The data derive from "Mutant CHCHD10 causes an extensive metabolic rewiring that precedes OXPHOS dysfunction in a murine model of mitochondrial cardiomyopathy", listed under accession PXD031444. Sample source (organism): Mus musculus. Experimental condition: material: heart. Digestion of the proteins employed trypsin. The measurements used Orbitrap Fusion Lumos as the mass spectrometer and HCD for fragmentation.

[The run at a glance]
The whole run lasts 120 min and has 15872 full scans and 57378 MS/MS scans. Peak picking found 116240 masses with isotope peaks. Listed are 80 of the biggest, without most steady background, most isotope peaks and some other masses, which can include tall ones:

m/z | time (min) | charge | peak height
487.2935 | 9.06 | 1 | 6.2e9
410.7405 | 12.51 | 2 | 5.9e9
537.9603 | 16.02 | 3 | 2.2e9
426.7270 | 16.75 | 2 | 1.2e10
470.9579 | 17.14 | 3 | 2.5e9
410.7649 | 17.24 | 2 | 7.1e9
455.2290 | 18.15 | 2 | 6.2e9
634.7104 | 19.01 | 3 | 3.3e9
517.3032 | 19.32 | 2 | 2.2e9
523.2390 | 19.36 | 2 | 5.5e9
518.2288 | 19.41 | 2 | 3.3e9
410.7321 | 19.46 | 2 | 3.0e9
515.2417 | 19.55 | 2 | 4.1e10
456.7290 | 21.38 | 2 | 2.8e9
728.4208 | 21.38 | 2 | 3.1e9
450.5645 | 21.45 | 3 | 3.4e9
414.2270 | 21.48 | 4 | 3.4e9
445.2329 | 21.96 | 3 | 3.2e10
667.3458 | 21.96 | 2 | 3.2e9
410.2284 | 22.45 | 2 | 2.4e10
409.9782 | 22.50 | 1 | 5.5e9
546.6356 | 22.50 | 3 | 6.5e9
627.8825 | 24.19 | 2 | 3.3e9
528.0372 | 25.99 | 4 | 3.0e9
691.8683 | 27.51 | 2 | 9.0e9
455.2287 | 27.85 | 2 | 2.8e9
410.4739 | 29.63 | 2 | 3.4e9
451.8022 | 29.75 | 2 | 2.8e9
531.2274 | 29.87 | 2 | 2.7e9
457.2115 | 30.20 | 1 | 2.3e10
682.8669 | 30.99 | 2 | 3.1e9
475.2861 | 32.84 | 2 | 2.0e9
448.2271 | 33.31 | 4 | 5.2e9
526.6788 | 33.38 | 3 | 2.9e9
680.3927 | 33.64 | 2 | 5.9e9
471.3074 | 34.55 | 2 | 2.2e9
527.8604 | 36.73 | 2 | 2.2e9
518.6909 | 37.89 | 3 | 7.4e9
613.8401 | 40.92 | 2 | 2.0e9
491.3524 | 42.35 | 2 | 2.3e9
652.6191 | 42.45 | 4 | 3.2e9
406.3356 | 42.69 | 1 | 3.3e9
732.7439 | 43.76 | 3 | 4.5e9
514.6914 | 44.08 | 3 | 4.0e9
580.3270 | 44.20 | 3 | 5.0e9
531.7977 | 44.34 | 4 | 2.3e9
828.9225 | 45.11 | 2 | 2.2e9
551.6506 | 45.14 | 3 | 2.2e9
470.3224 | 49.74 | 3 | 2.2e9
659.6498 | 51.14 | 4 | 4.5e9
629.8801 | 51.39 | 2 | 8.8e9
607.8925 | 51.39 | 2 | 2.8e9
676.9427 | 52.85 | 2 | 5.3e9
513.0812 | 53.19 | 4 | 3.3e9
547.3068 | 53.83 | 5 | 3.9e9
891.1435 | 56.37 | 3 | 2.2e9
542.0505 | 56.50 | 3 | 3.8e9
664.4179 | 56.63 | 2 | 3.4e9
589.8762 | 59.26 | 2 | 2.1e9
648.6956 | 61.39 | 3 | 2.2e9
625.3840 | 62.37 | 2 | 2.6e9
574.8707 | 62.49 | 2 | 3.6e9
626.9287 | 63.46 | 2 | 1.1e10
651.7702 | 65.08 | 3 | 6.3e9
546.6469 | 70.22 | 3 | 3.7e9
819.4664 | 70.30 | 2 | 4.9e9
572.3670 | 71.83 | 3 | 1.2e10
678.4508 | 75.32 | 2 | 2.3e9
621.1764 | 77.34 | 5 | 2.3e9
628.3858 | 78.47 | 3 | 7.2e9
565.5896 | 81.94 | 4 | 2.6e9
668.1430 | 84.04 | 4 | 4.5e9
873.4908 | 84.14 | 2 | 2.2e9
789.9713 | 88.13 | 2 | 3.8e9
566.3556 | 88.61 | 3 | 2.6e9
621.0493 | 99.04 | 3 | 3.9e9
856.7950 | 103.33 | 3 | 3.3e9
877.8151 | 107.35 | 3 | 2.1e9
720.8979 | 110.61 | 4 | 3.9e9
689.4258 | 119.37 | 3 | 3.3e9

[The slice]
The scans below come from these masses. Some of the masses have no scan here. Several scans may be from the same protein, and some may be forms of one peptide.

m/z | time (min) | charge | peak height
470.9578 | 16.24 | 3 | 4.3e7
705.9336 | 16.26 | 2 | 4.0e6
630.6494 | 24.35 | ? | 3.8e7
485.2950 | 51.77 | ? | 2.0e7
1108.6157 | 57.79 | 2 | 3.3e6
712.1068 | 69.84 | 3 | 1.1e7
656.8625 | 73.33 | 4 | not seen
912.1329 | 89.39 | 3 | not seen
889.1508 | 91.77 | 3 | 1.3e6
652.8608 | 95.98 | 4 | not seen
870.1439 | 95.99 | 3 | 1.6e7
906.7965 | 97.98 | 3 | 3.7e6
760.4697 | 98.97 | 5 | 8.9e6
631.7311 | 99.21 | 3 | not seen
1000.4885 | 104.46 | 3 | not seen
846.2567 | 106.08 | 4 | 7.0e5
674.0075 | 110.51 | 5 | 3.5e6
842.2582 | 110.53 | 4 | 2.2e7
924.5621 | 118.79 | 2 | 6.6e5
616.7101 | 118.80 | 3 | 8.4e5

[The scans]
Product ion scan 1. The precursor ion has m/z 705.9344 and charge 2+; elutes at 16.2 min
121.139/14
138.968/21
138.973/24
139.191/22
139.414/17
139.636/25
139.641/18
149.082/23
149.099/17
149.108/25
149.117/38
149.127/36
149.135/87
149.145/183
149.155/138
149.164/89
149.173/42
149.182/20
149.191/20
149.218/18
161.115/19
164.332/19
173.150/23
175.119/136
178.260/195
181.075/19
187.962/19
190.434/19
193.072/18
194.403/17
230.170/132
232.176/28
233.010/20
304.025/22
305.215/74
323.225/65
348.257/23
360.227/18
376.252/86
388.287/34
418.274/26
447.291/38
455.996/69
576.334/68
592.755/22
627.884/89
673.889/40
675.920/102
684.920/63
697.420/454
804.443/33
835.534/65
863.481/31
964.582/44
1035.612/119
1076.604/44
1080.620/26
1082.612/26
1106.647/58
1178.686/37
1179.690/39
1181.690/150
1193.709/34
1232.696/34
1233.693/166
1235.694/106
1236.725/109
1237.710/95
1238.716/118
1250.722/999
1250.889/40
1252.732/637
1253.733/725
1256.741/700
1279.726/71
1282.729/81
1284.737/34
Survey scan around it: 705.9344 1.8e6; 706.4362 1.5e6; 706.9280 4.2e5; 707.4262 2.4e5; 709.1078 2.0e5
Peak annotations: 175.12 is y1 +R | 835.53 is y4 +EVK[TMTpro] | 418.27 is y4^2 | 964.58 is y5 +E | 1035.61 is y6 +A | 376.25 is b1 +[TMTpro]-A | 447.29 is b2 +A | 576.33 is b3 +E | 804.44 is b5 +EV | 348.26 is a1 | 697.42 is precursor-17^2 | 305.22 is tag ion
Interpretation: [TMTpro]-AAEEVK[TMTpro]R, fairly confident, 95%
Source protein: Acyl-CoA-binding protein (Dbi, P31786)

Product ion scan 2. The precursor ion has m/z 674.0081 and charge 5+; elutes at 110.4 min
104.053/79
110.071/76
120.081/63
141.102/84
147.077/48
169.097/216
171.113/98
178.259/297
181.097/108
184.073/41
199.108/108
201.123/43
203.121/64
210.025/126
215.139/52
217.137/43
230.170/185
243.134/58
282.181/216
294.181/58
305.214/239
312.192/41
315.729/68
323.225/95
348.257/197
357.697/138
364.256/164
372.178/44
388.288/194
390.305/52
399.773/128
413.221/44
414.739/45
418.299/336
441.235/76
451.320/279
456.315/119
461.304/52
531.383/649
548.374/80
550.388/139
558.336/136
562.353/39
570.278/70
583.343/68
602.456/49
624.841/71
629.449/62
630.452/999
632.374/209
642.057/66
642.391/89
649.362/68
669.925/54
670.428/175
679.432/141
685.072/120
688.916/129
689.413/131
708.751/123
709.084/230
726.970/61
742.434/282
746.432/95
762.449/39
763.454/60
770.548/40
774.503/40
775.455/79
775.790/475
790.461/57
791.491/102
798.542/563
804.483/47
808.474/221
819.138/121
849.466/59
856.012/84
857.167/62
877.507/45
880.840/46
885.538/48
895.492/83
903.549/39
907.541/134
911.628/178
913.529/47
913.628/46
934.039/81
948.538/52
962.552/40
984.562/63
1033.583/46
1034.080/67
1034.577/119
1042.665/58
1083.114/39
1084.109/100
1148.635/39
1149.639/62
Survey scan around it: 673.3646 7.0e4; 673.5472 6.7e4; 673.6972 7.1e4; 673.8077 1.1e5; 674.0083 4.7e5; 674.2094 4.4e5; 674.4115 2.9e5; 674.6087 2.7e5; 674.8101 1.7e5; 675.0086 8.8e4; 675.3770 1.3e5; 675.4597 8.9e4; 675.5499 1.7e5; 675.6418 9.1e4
Peak annotations: 451.32 is y1 +K[TMTpro] | 895.49 is y5 | 632.37 is y8^2 +VLR | 688.92 is y9^2 +I | 746.43 is y10^2 +D | 642.06 is y11^3 +K[TMTpro] | 685.07 is y12^3 +E | 708.75 is y13^3 +A | 742.43 is y14^3 +T | 775.46 is y15^3 +V | 819.14 is y16^3 +M | 418.30 is b1 +[TMTpro]-I | 531.38 is b2 +L | 630.45 is b3 +V | 798.54 is b5 +PA | 911.63 is b6 +L | 1042.67 is b7 +M | 1033.58 is y6-18 | 390.31 is a1 | 602.46 is a3 | 770.55 is a5 | 282.18 is internal-PAL | 413.22 is internal-PALM | 790.46 is internal-EK[TMTpro]DI | 104.05 is M immonium | 305.21 is tag ion | 642.39 is y11^3 iso1 | 689.41 is y9^2 iso1 | 709.08 is y13^3 iso1
Interpretation: [TMTpro]-ILVPALMVTAEK[TMTpro]DIVLRPEMSK[TMTpro], confident, 99%
Source protein: Bifunctional epoxide hydrolase 2 (Ephx2, P34914)

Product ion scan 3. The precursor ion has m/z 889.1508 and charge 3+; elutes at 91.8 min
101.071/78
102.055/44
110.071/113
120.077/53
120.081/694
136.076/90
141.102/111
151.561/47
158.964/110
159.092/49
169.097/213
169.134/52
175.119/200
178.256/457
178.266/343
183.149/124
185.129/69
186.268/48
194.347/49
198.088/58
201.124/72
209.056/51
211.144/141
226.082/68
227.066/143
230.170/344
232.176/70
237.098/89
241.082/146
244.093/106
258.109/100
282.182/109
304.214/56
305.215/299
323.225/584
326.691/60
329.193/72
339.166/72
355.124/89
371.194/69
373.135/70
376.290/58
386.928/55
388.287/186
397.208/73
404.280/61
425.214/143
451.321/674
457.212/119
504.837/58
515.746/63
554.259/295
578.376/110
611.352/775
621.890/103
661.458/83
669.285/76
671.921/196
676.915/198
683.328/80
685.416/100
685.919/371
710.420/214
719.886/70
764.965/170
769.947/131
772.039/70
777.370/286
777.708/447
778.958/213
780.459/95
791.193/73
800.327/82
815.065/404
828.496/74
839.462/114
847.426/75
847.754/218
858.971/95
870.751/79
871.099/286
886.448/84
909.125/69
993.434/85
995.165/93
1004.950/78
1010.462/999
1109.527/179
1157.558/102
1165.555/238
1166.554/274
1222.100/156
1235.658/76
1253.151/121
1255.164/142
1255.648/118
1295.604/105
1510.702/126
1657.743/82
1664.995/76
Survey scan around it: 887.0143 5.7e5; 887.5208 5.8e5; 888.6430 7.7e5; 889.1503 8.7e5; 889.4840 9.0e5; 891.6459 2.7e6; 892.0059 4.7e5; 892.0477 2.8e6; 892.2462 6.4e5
Peak annotations: 175.12 is y1 +R | 425.21 is y3 +SY | 554.26 is y4 +E | 669.29 is y5 +D | 800.33 is y6 +M | 457.21 is y7^2 +L | 1010.46 is y8 +P | 1109.53 is y9 +V | 1295.60 is y10 +W | 1510.70 is y12 +SQ | 504.84 is b4^2 | 578.38 is b5^2 +F | 621.89 is b6^2 +S | 685.92 is b7^2 +Q | 778.96 is b8^2 +W | 828.50 is b9^2 +V | 993.43 is y8-17 | 676.92 is b7-18^2 | 769.95 is b8-18^2 | 101.07 is Q immonium | 102.06 is E immonium | 120.08 is F immonium | 136.08 is Y immonium | 159.09 is W immonium | 305.22 is tag ion
Interpretation: [TMTpro]-GK[TMTpro]ITFSQWVPLMDESYR, confident, 99%
Source protein: Bifunctional epoxide hydrolase 2 (Ephx2, P34914)

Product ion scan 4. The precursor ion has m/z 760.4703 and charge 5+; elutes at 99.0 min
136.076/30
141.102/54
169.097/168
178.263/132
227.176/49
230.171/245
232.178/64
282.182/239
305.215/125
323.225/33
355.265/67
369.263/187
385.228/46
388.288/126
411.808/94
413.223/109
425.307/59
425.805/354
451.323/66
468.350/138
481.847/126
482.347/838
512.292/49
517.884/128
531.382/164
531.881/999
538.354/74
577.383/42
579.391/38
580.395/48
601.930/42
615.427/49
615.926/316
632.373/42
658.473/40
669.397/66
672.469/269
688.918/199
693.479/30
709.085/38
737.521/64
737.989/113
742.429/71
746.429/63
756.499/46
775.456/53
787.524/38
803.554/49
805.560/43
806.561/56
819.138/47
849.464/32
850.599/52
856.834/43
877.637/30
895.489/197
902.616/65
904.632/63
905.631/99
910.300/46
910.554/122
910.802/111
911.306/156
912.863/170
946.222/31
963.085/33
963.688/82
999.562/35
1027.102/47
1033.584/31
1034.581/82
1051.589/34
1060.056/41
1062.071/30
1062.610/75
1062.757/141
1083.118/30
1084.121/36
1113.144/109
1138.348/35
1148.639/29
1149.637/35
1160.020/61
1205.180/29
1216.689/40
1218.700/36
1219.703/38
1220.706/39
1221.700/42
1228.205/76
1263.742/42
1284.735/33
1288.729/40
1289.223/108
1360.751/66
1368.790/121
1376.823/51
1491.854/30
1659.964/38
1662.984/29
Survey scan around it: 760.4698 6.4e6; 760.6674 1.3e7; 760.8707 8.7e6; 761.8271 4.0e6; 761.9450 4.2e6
Relative to scan 2, the neutral mass is about 432.31 Da heavier. The peaks in common include scan 2's y1, y5, y8^2, y9^2, y10^2, y14^3, y15^3 and y16^3. Moved by the same mass: scan 2's b1 to 850.60 (b2 here), b2 to 963.69 (b3 here), b3 to 1062.76 (b4 here).
Peak annotations: 451.32 is y1 +K[TMTpro] | 538.35 is y2 +S | 669.40 is y3 +M | 895.49 is y5 +PE | 1051.59 is y6 +R | 1263.74 is y8 +VL | 632.37 is y8^2 | 1376.82 is y9 +I | 688.92 is y9^2 | 1491.85 is y10 +D | 746.43 is y10^2 | 1027.10 is y12^2 +EK[TMTpro] | 1113.14 is y14^2 +TA | 742.43 is y14^3 | 775.46 is y15^3 +V | 1228.21 is y16^2 +M | 819.14 is y16^3 | 1284.74 is y17^2 +L | 856.83 is y17^3 | 1368.79 is y19^2 +PA | 912.86 is y19^3 | 737.52 is b1 +[TMTpro]-K[TMTpro] | 369.26 is b1^2 | 850.60 is b2 +I | 425.81 is b2^2 | 963.69 is b3 +L | 482.35 is b3^2 | 1062.76 is b4 +V | 531.88 is b4^2 | 615.93 is b6^2 +PA | 672.47 is b7^2 +L | 737.99 is b8^2 +M | 787.52 is b9^2 +V | 1033.58 is y6-18 | 141.10 is internal-PA-28 | 169.10 is internal-PA | 227.18 is internal-IL | 282.18 is internal-PAL | 413.22 is internal-PALM | 512.29 is internal-PALMV | 305.22 is tag ion
Interpretation: [TMTpro]-K[TMTpro]ILVPALMVTAEK[TMTpro]DIVLRPEMSK[TMTpro], confident, 99%
Source protein: Bifunctional epoxide hydrolase 2 (Ephx2, P34914)

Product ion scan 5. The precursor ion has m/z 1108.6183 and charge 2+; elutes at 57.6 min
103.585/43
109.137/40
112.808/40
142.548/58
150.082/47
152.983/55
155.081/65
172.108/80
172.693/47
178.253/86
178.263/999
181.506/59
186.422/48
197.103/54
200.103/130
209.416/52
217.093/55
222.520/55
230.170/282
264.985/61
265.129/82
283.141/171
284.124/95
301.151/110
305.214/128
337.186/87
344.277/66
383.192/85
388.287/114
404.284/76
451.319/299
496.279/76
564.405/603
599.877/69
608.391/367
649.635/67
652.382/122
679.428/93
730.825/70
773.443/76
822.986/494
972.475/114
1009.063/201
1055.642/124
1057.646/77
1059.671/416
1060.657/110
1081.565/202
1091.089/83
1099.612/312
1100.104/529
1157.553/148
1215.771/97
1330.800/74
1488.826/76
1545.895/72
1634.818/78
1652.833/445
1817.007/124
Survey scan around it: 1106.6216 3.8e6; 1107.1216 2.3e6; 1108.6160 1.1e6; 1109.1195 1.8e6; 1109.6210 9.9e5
Peak annotations: 451.32 is y1 +K[TMTpro] | 564.41 is y2 +L | 679.43 is y3 +D | 1059.67 is y7 | 1215.77 is y8 +R | 1330.80 is y9 +D | 1545.90 is y11 +NT | 773.44 is y11^2 | 822.99 is y12^2 +V | 1817.01 is y14 +GD | 1009.06 is y16^2 +TV | 200.10 is b2 +QA | 301.15 is b3 +T | 1157.55 is b11 | 1652.83 is b16 | 283.14 is b3-18 | 284.12 is b3-17 | 383.19 is b4-17 | 1634.82 is b16-18 | 172.11 is a2 | 1099.61 is precursor-18^2 | 1100.10 is precursor-17^2 | 155.08 is internal-PG | 496.28 is internal-PGLLD | 305.21 is tag ion
Interpretation: QATVGDVNTDRPGLLDLK[TMTpro], confident, 99%
Source protein: Acyl-CoA-binding protein (Dbi, P31786)

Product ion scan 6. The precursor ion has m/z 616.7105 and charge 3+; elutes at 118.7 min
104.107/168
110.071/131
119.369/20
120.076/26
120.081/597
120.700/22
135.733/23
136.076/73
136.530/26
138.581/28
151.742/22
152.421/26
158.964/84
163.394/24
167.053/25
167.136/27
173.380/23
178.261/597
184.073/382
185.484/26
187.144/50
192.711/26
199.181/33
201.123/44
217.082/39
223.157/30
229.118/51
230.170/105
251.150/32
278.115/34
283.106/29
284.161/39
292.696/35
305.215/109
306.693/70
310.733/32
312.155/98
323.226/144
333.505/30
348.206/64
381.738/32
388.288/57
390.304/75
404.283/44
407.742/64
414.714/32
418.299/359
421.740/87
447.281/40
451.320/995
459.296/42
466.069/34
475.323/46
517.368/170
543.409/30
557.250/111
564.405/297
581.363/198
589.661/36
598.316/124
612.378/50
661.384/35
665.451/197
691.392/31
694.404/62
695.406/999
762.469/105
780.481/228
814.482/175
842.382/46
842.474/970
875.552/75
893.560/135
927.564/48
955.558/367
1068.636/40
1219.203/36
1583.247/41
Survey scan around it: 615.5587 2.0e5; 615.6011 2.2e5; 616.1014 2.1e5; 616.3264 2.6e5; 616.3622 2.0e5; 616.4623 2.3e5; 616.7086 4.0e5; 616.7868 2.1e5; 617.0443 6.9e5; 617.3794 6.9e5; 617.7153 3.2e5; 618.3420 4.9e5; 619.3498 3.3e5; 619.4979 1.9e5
Peak annotations: 451.32 is y1 +K[TMTpro] | 564.41 is y2 +L | 665.45 is y3 +T | 780.48 is y4 +D | 893.56 is y5 +L | 447.28 is y5^2 | 418.30 is b1 +[TMTpro]-I | 581.36 is b2 +Y | 695.41 is b3 +N | 842.47 is b4 +F | 955.56 is b5 +L | 1068.64 is b6 +L | 762.47 is y4-18 | 381.74 is y4-18^2 | 875.55 is y5-18 | 390.30 is a1 | 814.48 is a4 | 927.56 is a5 | 201.12 is internal-LD-28 | 217.08 is internal-DT | 229.12 is internal-LD | 278.12 is internal-YN | 120.08 is F immonium | 136.08 is Y immonium | 305.22 is tag ion
Interpretation: [TMTpro]-IYNFLLDTLK[TMTpro], confident, 99%
Source protein: Bifunctional epoxide hydrolase 2 (Ephx2, P34914)

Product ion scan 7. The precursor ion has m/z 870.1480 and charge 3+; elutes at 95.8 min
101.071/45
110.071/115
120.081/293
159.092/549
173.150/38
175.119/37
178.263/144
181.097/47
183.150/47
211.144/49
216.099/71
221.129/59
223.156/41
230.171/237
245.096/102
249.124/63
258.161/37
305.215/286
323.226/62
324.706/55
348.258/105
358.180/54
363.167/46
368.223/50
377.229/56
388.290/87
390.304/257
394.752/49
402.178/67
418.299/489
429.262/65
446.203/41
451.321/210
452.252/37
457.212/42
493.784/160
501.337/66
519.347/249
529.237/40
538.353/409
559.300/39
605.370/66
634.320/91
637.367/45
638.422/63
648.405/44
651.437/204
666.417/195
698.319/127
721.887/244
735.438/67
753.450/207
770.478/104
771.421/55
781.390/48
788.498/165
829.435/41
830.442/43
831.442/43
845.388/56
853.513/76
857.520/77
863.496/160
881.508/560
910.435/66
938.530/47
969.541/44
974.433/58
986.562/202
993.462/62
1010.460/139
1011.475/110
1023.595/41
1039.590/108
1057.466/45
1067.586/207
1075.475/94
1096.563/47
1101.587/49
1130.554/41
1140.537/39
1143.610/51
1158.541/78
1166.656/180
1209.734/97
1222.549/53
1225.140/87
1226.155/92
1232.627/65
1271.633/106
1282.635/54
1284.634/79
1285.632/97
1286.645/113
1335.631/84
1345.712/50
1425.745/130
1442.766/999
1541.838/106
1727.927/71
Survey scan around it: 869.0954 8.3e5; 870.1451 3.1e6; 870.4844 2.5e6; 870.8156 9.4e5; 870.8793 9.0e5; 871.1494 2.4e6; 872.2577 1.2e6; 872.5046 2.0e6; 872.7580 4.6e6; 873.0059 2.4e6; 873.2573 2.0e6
Peak annotations: 451.32 is y1 +K[TMTpro] | 857.52 is y4 +SYR | 429.26 is y4^2 | 986.56 is y5 +E | 493.78 is y5^2 | 1101.59 is y6 +D | 1232.63 is y7 +M | 1345.71 is y8 +L | 1442.77 is y9 +P | 721.89 is y9^2 | 1541.84 is y10 +V | 771.42 is y10^2 | 1727.93 is y11 +W | 418.30 is b1 +[TMTpro]-I | 519.35 is b2 +T | 666.42 is b3 +F | 753.45 is b4 +S | 881.51 is b5 +Q | 1067.59 is b6 +W | 1166.66 is b7 +V | 377.23 is y3-17^2 | 969.54 is y5-17 | 1425.75 is y9-17 | 501.34 is b2-18 | 648.41 is b3-18 | 735.44 is b4-18 | 863.50 is b5-18 | 390.30 is a1 | 638.42 is a3 | 853.51 is a5 | 1039.59 is a6 | 183.15 is internal-PL-28 | 211.14 is internal-PL | 216.10 is internal-SQ | 221.13 is internal-TF-28 | 249.12 is internal-TF | 363.17 is internal-FSQ | 402.18 is internal-SQW | 457.21 is internal-PLMD | 101.07 is Q immonium | 120.08 is F immonium | 159.09 is W immonium | 305.22 is tag ion
Interpretation: [TMTpro]-ITFSQWVPLMDESYRK[TMTpro], fairly confident, 90%
Source protein: Bifunctional epoxide hydrolase 2 (Ephx2, P34914)

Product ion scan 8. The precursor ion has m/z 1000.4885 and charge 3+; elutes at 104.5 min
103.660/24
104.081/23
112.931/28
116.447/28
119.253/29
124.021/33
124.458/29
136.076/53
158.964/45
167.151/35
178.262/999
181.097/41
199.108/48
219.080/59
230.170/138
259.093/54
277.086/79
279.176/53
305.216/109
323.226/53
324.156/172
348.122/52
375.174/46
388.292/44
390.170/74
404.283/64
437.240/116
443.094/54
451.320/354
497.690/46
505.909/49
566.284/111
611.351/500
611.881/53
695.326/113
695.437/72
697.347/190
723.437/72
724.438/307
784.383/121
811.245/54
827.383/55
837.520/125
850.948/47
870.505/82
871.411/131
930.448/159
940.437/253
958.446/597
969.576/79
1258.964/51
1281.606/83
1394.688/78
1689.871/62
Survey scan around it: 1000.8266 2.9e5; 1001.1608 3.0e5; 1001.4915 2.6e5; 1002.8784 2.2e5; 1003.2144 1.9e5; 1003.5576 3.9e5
Peak annotations: 451.32 is y1 +K[TMTpro] | 611.35 is y2 +C[Carbamidomethyl] | 724.44 is y3 +L | 837.52 is y4 +L | 697.35 is b4 | 784.38 is b5 +S | 871.41 is b6 +S | 958.45 is b7 +S | 1281.61 is b10 +PPE | 1394.69 is b11 +I | 940.44 is b7-18 | 930.45 is a7 | 219.08 is internal-AM[Oxidation] | 259.09 is internal-EE | 277.09 is internal-M[Oxidation]E | 324.16 is internal-PPE | 348.12 is internal-AM[Oxidation]E | 390.17 is internal-M[Oxidation]EL | 437.24 is internal-PPEI | 566.28 is internal-PPEIE | 695.33 is internal-PPEIEE | 136.08 is Y immonium | 305.22 is tag ion
Interpretation: [TMTpro]-GYGDSSSPPEIEEYAM[Oxidation]ELLC[Carbamidomethyl]K[TMTpro], confident, 99%
Source protein: Bifunctional epoxide hydrolase 2 (Ephx2, P34914)

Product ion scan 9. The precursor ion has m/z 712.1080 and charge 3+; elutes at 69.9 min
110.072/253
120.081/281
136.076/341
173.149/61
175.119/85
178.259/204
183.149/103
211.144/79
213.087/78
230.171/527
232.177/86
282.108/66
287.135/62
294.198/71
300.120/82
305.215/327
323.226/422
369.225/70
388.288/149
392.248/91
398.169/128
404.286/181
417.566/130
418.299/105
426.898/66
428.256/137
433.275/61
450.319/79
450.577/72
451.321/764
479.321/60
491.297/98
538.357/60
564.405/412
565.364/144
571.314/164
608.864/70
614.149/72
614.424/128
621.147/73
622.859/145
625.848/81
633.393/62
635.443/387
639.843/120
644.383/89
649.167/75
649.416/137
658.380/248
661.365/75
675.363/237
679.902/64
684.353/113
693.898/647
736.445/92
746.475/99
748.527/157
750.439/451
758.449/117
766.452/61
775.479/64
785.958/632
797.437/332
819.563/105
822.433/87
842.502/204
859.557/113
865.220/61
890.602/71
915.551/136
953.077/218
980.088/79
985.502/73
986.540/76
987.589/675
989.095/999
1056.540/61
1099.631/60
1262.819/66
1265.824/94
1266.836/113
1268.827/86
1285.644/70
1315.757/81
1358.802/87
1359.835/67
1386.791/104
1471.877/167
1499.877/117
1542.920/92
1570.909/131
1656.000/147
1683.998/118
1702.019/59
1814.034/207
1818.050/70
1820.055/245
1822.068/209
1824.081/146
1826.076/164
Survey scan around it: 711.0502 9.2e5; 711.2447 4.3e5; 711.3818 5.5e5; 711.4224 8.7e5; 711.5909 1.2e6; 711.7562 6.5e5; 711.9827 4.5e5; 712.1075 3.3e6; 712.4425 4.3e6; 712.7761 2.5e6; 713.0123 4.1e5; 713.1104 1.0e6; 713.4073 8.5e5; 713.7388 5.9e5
Peak annotations: 451.32 is y1 +K[TMTpro] | 564.41 is y2 +L | 635.44 is y3 +A | 748.53 is y4 +I | 819.56 is y5 +A | 890.60 is y6 +A | 1359.84 is y10 | 392.25 is b1 +[TMTpro]-S | 775.48 is b4 +INR | 622.86 is b8^2 | 1315.76 is b9 +A | 658.38 is b9^2 | 1386.79 is b10 +A | 693.90 is b10^2 | 1499.88 is b11 +I | 750.44 is b11^2 | 1570.91 is b12 +A | 785.96 is b12^2 | 1684.00 is b13 +L | 842.50 is b13^2 | 758.45 is b4-17 | 428.26 is b5-17^2 | 986.54 is b6-17 | 1099.63 is b7-17 | 1358.80 is a10 | 1471.88 is a11 | 1542.92 is a12 | 1656.00 is a13 | 305.22 is tag ion
Interpretation: [TMTpro]-SINRPMLQAAIALK[TMTpro], confident, 99%
Source protein: Bifunctional epoxide hydrolase 2 (Ephx2, P34914)

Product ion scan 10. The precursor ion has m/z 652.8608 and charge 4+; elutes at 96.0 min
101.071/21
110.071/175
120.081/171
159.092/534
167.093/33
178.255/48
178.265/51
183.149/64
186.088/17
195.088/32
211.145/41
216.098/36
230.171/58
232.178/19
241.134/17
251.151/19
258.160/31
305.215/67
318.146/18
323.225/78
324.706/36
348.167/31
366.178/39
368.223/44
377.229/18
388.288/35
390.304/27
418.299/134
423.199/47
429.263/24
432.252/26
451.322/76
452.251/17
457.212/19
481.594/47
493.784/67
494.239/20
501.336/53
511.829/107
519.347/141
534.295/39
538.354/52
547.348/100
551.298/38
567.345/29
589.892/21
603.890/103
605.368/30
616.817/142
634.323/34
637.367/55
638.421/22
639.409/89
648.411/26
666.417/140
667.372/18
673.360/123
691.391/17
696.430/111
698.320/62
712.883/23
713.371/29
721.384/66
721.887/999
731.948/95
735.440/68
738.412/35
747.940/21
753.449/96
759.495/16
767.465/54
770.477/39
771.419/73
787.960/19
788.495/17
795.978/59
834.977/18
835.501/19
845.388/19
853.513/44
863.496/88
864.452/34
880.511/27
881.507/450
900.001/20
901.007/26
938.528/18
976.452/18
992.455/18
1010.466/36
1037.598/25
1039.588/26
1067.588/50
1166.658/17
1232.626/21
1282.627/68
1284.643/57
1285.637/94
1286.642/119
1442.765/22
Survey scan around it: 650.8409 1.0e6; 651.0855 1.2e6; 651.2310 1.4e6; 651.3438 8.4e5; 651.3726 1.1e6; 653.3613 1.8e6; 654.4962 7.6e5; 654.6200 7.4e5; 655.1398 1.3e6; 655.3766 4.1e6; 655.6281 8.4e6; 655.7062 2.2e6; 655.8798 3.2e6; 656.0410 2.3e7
Same neutral mass as scan 7, at another charge and at about the same time. Recurring here: that scan's b7, y1, y4^2, y5^2, y7, y9, y9^2 and y10^2.
Peak annotations: 451.32 is y1 +K[TMTpro] | 429.26 is y4^2 +SYR | 493.78 is y5^2 +E | 551.30 is y6^2 +D | 1232.63 is y7 +M | 616.82 is y7^2 | 673.36 is y8^2 +L | 1442.77 is y9 +P | 721.89 is y9^2 | 481.59 is y9^3 | 771.42 is y10^2 +V | 418.30 is b1 +[TMTpro]-I | 519.35 is b2 +T | 666.42 is b3 +F | 753.45 is b4 +S | 881.51 is b5 +Q | 1067.59 is b6 +W | 1166.66 is b7 +V | 377.23 is y3-17^2 | 712.88 is y9-18^2 | 713.37 is y9-17^2 | 501.34 is b2-18 | 648.41 is b3-18 | 735.44 is b4-18 | 863.50 is b5-18 | 390.30 is a1 | 638.42 is a3 | 853.51 is a5 | 1039.59 is a6 | 183.15 is internal-PL-28 | 211.15 is internal-PL | 216.10 is internal-SQ | 457.21 is internal-PLMD | 101.07 is Q immonium | 120.08 is F immonium | 159.09 is W immonium | 305.22 is tag ion
Interpretation: [TMTpro]-ITFSQWVPLMDESYRK[TMTpro], confident, 99%
Source protein: Bifunctional epoxide hydrolase 2 (Ephx2, P34914)

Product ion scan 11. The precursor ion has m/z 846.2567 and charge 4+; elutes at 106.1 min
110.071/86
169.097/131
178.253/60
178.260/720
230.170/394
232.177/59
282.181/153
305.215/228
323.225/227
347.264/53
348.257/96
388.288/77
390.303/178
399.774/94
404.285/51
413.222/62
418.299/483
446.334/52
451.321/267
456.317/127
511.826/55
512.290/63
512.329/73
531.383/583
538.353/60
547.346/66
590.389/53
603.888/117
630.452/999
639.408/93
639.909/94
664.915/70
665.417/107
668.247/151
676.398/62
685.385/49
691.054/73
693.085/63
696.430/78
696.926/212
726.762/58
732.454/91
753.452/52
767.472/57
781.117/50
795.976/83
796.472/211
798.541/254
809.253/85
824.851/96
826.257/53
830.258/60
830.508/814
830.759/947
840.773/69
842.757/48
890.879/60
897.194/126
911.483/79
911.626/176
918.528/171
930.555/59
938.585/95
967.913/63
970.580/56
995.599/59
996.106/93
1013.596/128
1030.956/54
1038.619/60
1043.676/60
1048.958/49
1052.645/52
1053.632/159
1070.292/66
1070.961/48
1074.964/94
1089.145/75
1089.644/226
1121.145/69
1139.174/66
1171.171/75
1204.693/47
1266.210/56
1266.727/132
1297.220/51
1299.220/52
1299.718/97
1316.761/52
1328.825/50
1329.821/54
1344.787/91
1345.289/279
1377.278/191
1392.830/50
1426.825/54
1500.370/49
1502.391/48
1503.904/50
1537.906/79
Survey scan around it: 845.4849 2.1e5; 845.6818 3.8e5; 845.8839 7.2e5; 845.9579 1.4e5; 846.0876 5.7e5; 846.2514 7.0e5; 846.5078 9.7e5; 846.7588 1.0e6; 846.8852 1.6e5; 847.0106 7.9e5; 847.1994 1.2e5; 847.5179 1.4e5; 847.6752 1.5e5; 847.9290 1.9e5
Against scan 2, the neutral mass is about 15.99 Da heavier. The peaks in common include scan 2's b1, b2, b3, b5, b6 and y1. Moved by the same mass: scan 2's y5 to 911.48.
Peak annotations: 451.32 is y1 +K[TMTpro] | 538.35 is y2 +S | 685.39 is y3 +M[Oxidation] | 911.48 is y5 +PE | 1392.83 is y9 | 970.58 is y11^2 +K[TMTpro]D | 1121.15 is y14^2 +TAE | 418.30 is b1 +[TMTpro]-I | 531.38 is b2 +L | 630.45 is b3 +V | 798.54 is b5 +PA | 911.63 is b6 +L | 995.60 is b13^2 | 1328.83 is y9-64 | 938.59 is y11-64^2 | 1089.15 is y14-64^2 | 390.30 is a1 | 830.26 is precursor-64^4 | 282.18 is internal-PAL | 413.22 is internal-PALM | 512.29 is internal-PALMV | 305.22 is tag ion | 996.11 is b13^2 iso1 | 1329.82 is y9-64 iso1
Interpretation: [TMTpro]-ILVPALMVTAEK[TMTpro]DIVLRPEM[Oxidation]SK[TMTpro], confident, 99%
Source protein: Bifunctional epoxide hydrolase 2 (Ephx2, P34914)

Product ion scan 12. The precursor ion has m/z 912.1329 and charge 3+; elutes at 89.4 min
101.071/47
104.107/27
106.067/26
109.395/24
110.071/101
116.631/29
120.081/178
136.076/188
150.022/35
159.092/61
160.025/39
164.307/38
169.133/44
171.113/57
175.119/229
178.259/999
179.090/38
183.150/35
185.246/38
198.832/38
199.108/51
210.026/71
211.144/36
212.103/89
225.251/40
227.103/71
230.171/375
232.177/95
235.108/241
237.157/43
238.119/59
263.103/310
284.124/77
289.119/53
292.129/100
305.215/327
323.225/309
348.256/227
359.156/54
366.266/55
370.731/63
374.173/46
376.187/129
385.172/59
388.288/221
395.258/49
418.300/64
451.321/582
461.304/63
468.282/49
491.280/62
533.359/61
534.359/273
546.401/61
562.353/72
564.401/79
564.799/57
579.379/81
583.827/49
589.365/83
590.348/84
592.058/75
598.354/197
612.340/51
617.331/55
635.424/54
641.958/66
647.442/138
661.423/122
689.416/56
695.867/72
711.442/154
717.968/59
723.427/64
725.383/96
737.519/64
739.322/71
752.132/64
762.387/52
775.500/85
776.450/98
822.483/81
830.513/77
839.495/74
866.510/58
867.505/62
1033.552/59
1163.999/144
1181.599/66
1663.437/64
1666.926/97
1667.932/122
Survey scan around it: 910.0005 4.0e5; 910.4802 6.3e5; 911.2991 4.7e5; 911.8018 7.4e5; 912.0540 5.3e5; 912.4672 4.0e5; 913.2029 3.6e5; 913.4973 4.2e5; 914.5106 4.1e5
Peak annotations: 451.32 is y1 +K[TMTpro] | 598.35 is y2 +M[Oxidation] | 711.44 is y3 +L | 839.50 is y4 +Q | 583.83 is y7^2 +PTE | 612.34 is y8^2 +G | 725.38 is y10^2 +PE | 263.10 is b2 +DF | 376.19 is b3 +L | 617.33 is b6 +LGA | 534.36 is y2-64 | 647.44 is y3-64 | 775.50 is y4-64 | 822.48 is y4-17 | 762.39 is b7-18 | 235.11 is a2 | 284.12 is internal-PEG | 292.13 is internal-GAY | 359.16 is internal-QTE | 374.17 is internal-EFP | 385.17 is internal-EGPT | 101.07 is Q immonium | 120.08 is F immonium | 136.08 is Y immonium | 305.22 is tag ion
Interpretation: DFLLGAYQTEFPEGPTEQLM[Oxidation]K[TMTpro], fairly confident, 90%
Source protein: Bifunctional epoxide hydrolase 2 (Ephx2, P34914)

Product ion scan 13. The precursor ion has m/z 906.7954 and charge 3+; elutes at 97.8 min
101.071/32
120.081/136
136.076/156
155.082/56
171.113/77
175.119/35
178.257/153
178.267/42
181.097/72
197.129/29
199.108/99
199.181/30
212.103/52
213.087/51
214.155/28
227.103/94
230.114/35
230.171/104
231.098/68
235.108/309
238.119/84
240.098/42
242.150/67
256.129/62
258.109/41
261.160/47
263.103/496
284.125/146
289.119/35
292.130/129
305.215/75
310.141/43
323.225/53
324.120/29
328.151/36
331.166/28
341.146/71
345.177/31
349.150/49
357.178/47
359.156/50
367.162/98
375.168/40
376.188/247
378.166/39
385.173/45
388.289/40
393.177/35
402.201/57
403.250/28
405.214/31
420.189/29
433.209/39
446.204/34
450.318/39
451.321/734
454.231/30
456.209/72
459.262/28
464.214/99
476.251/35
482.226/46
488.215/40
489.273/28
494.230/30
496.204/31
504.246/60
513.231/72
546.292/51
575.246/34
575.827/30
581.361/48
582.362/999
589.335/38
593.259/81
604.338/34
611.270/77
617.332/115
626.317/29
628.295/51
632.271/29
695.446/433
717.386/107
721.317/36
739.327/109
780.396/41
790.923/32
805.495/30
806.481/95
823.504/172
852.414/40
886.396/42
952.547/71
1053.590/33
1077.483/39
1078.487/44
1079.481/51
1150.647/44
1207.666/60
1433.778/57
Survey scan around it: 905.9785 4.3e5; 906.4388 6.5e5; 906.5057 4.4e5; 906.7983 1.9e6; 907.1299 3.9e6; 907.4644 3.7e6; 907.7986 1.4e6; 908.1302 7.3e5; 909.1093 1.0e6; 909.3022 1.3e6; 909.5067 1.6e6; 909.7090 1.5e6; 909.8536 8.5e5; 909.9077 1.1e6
Relative to scan 12, the neutral mass is about 16.01 Da lighter. Shared peaks include scan 12's b2, b3, b6 and y1. Moved by the same mass, divided by the ion's charge: that scan's y3 to 695.45, y7^2 to 575.83, y8^2 to 604.34, y10^2 to 717.39.
Peak annotations: 451.32 is y1 +K[TMTpro] | 582.36 is y2 +M | 695.45 is y3 +L | 823.50 is y4 +Q | 952.55 is y5 +E | 1053.59 is y6 +T | 1150.65 is y7 +P | 575.83 is y7^2 | 1207.67 is y8 +G | 604.34 is y8^2 | 1433.78 is y10 +PE | 717.39 is y10^2 | 790.92 is y11^2 +F | 263.10 is b2 +DF | 376.19 is b3 +L | 489.27 is b4 +L | 546.29 is b5 +G | 617.33 is b6 +A | 780.40 is b7 +Y | 805.50 is y4-18 | 806.48 is y4-17 | 235.11 is a2 | 589.34 is a6 | 155.08 is internal-GP | 171.11 is internal-LG | 181.10 is internal-PT-18 | 199.11 is internal-PT | 212.10 is internal-QT-18 | 213.09 is internal-TE-18 | 214.16 is internal-QL-28 | 227.10 is internal-PE | 230.11 is internal-QT | 231.10 is internal-TE | 238.12 is internal-GPT-18 | 240.10 is internal-EQ-18 | 242.15 is internal-QL | 256.13 is internal-GPT | 258.11 is internal-EQ | 261.16 is internal-FL | 284.13 is internal-PEG | 292.13 is internal-YQ | 310.14 is internal-PTE-18 | 328.15 is internal-PTE | 341.15 is internal-QTE-18 | 359.16 is internal-QTE | 375.17 is internal-YQT-18 | 378.17 is internal-TEF | 385.17 is internal-EGPT | 393.18 is internal-YQT | 405.21 is internal-LGAY | 420.19 is internal-GAYQ | 456.21 is internal-PTEQ | 464.21 is internal-AYQT | 482.23 is internal-PEGPT | 611.27 is internal-PEGPTE | 101.07 is Q immonium | 120.08 is F immonium | 136.08 is Y immonium | 305.22 is tag ion
Interpretation: DFLLGAYQTEFPEGPTEQLMK[TMTpro], confident, 99%
Source protein: Bifunctional epoxide hydrolase 2 (Ephx2, P34914)

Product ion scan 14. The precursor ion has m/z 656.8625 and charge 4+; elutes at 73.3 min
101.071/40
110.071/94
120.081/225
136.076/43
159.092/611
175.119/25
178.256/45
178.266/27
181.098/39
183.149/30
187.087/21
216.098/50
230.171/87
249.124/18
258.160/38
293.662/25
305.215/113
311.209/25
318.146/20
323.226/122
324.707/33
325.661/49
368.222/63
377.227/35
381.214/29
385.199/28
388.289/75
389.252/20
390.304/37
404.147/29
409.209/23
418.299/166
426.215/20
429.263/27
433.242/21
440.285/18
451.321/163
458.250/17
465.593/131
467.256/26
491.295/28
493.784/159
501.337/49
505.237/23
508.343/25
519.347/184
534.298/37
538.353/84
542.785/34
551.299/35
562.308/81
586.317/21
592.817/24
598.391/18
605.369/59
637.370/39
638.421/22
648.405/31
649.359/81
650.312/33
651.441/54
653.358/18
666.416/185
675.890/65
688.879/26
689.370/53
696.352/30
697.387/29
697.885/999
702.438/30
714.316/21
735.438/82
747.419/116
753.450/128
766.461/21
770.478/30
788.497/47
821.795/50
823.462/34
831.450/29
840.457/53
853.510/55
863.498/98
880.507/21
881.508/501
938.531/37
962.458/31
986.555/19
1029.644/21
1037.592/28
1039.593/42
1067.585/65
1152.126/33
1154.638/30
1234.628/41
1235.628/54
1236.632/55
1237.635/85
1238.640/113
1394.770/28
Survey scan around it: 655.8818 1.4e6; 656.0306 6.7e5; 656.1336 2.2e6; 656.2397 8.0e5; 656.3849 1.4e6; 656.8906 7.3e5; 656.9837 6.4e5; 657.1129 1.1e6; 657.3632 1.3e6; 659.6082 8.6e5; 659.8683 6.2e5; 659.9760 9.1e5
Against scan 7, this peptide measures about 16.00 Da heavier. Recurring here: that scan's b3, b4, b5, b6, y1, y4^2, y5 and y5^2.
Peak annotations: 451.32 is y1 +K[TMTpro] | 429.26 is y4^2 +SYR | 986.56 is y5 +E | 493.78 is y5^2 | 551.30 is y6^2 +D | 418.30 is b1 +[TMTpro]-I | 519.35 is b2 +T | 666.42 is b3 +F | 753.45 is b4 +S | 881.51 is b5 +Q | 1067.59 is b6 +W | 542.79 is y6-17^2 | 1394.77 is y9-64 | 501.34 is b2-18 | 648.41 is b3-18 | 735.44 is b4-18 | 863.50 is b5-18 | 390.30 is a1 | 638.42 is a3 | 853.51 is a5 | 1039.59 is a6 | 216.10 is internal-SQ | 249.12 is internal-TF | 101.07 is Q immonium | 120.08 is F immonium | 136.08 is Y immonium | 159.09 is W immonium | 305.22 is tag ion
Interpretation: [TMTpro]-ITFSQWVPLM[Oxidation]DESYRK[TMTpro], fairly confident, 90%
Source protein: Bifunctional epoxide hydrolase 2 (Ephx2, P34914)

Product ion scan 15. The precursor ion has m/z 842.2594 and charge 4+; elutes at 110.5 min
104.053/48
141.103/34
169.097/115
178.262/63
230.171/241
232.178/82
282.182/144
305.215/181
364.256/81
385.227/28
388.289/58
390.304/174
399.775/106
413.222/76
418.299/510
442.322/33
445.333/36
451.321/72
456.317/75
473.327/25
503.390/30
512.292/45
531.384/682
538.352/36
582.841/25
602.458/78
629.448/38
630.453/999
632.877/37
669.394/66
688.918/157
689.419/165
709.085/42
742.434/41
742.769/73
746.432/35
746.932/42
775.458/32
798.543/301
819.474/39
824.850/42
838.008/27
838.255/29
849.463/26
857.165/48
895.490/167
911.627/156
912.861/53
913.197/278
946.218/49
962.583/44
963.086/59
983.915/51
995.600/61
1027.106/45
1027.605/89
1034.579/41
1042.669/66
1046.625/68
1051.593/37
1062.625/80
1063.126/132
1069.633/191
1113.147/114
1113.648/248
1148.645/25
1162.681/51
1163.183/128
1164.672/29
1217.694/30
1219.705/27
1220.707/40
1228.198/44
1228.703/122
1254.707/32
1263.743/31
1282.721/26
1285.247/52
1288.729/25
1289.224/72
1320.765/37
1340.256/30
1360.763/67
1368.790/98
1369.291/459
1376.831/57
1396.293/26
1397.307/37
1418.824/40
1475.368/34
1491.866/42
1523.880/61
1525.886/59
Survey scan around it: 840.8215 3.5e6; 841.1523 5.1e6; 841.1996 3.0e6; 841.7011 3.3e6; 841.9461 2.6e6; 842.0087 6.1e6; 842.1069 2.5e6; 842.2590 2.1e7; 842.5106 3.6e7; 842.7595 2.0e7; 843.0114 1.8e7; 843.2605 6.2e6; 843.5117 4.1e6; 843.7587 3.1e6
The same neutral mass as scan 2, at another charge and at about the same time. The peaks in common include scan 2's b6, b7, y1, y5, y9^2, y10^2, y14^3 and y15^3.
Peak annotations: 451.32 is y1 +K[TMTpro] | 538.35 is y2 +S | 669.39 is y3 +M | 895.49 is y5 +PE | 1051.59 is y6 +R | 1164.67 is y7 +L | 582.84 is y7^2 | 1263.74 is y8 +V | 1376.83 is y9 +I | 688.92 is y9^2 | 1491.87 is y10 +D | 746.43 is y10^2 | 962.58 is y11^2 +K[TMTpro] | 1027.11 is y12^2 +E | 1062.63 is y13^2 +A | 1113.15 is y14^2 +T | 742.43 is y14^3 | 1162.68 is y15^2 +V | 775.46 is y15^3 | 1228.20 is y16^2 +M | 1368.79 is y19^2 +PAL | 912.86 is y19^3 | 418.30 is b1 +[TMTpro]-I | 531.38 is b2 +L | 630.45 is b3 +V | 798.54 is b5 +PA | 911.63 is b6 +L | 1042.67 is b7 +M | 995.60 is b13^2 | 390.30 is a1 | 503.39 is a2 | 602.46 is a3 | 838.01 is precursor-17^4 | 141.10 is internal-PA-28 | 169.10 is internal-PA | 282.18 is internal-PAL | 413.22 is internal-PALM | 512.29 is internal-PALMV | 104.05 is M immonium | 305.22 is tag ion | 689.42 is y9^2 iso1 | 742.77 is y14^3 iso1 | 746.93 is y10^2 iso1 | 838.26 is precursor-17^4 iso1 | 963.09 is y11^2 iso1 | 1027.61 is y12^2 iso1 | 1063.13 is y13^2 iso1 | 1113.65 is y14^2 iso1 | 1163.18 is y15^2 iso1 | 1228.70 is y16^2 iso1
Interpretation: [TMTpro]-ILVPALMVTAEK[TMTpro]DIVLRPEMSK[TMTpro], confident, 99%
Source protein: Bifunctional epoxide hydrolase 2 (Ephx2, P34914)

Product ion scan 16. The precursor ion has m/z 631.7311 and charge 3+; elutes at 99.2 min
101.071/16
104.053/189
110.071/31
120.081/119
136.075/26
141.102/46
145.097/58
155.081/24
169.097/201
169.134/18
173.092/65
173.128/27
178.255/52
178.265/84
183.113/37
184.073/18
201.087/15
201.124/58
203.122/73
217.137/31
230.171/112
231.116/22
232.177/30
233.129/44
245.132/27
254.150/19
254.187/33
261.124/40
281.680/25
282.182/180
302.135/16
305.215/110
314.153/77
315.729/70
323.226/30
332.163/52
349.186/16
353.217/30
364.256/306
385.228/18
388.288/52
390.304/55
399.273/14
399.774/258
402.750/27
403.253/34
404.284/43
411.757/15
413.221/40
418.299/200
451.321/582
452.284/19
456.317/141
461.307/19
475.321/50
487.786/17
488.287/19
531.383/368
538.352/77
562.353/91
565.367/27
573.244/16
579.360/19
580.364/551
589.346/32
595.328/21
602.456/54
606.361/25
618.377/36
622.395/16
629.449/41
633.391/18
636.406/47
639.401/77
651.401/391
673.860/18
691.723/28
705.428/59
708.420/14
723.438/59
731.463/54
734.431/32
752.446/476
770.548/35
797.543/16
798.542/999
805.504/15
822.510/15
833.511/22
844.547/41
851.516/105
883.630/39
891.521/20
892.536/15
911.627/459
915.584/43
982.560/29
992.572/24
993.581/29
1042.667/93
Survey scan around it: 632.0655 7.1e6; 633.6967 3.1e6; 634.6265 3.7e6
Relative to scan 2, the neutral mass is about 1472.83 Da lighter. Shared peaks include scan 2's b1, b2, b5, b6, b7 and y1.
Peak annotations: 451.32 is y1 +K[TMTpro] | 580.36 is y2 +E | 651.40 is y3 +A | 752.45 is y4 +T | 851.52 is y5 +V | 982.56 is y6 +M | 418.30 is b1 +[TMTpro]-I | 531.38 is b2 +L | 798.54 is b5 +VPA | 911.63 is b6 +L | 1042.67 is b7 +M | 562.35 is y2-18 | 281.68 is y2-18^2 | 633.39 is y3-18 | 734.43 is y4-18 | 833.51 is y5-18 | 390.30 is a1 | 602.46 is a3 | 770.55 is a5 | 883.63 is a6 | 141.10 is internal-PA-28 | 145.10 is internal-TA-28 | 155.08 is internal-TA-18 | 169.10 is internal-PA | 173.09 is internal-TA | 173.13 is internal-VT-28 | 183.11 is internal-VT-18 | 201.09 is internal-AE | 201.12 is internal-VT | 203.12 is internal-MV-28 | 217.14 is internal-LM-28 | 231.12 is internal-MV | 245.13 is internal-LM | 282.18 is internal-PAL | 302.14 is internal-TAE | 314.15 is internal-MVT-18 | 332.16 is internal-MVT | 413.22 is internal-PALM | 104.05 is M immonium | 305.22 is tag ion
Interpretation: [TMTpro]-ILVPALMVTAEK[TMTpro], confident, 99%
Source protein: Bifunctional epoxide hydrolase 2 (Ephx2, P34914)

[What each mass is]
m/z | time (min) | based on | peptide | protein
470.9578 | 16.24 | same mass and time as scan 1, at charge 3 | [TMTpro]-AAEEVK[TMTpro]R | Dbi
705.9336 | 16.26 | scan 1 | [TMTpro]-AAEEVK[TMTpro]R | Dbi
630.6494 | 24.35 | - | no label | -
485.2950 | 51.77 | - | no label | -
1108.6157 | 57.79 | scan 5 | QATVGDVNTDRPGLLDLK[TMTpro] | Dbi
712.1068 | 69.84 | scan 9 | [TMTpro]-SINRPMLQAAIALK[TMTpro] | Ephx2
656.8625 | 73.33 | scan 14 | [TMTpro]-ITFSQWVPLM[Oxidation]DESYRK[TMTpro] | Ephx2
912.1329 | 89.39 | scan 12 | DFLLGAYQTEFPEGPTEQLM[Oxidation]K[TMTpro] | Ephx2
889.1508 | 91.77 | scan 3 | [TMTpro]-GK[TMTpro]ITFSQWVPLMDESYR | Ephx2
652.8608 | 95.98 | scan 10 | [TMTpro]-ITFSQWVPLMDESYRK[TMTpro] | Ephx2
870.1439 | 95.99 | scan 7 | [TMTpro]-ITFSQWVPLMDESYRK[TMTpro] | Ephx2
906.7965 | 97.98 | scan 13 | DFLLGAYQTEFPEGPTEQLMK[TMTpro] | Ephx2
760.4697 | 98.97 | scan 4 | [TMTpro]-K[TMTpro]ILVPALMVTAEK[TMTpro]DIVLRPEMSK[TMTpro] | Ephx2
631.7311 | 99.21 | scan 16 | [TMTpro]-ILVPALMVTAEK[TMTpro] | Ephx2
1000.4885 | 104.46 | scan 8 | [TMTpro]-GYGDSSSPPEIEEYAM[Oxidation]ELLC[Carbamidomethyl]K[TMTpro] | Ephx2
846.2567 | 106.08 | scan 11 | [TMTpro]-ILVPALMVTAEK[TMTpro]DIVLRPEM[Oxidation]SK[TMTpro] | Ephx2
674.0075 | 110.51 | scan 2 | [TMTpro]-ILVPALMVTAEK[TMTpro]DIVLRPEMSK[TMTpro] | Ephx2
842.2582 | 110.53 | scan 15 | [TMTpro]-ILVPALMVTAEK[TMTpro]DIVLRPEMSK[TMTpro] | Ephx2
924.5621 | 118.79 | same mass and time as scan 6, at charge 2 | [TMTpro]-IYNFLLDTLK[TMTpro] | Ephx2
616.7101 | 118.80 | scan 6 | [TMTpro]-IYNFLLDTLK[TMTpro] | Ephx2

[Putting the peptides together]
- Scans 1 and 5: 2 peptides of Acyl-CoA-binding protein (Dbi, P31786). These scans cover residues 9-15 and 34-51 of its 87 residues.
- Scans 2, 3, 4, 6, 7, 8, 9, 10, 11, 12, 13, 14, 15 and 16: 9 peptides of Bifunctional epoxide hydrolase 2 (Ephx2, P34914). These scans cover residues 35-73, 100-113, 165-174, 293-313 and 482-504 of its 554 residues.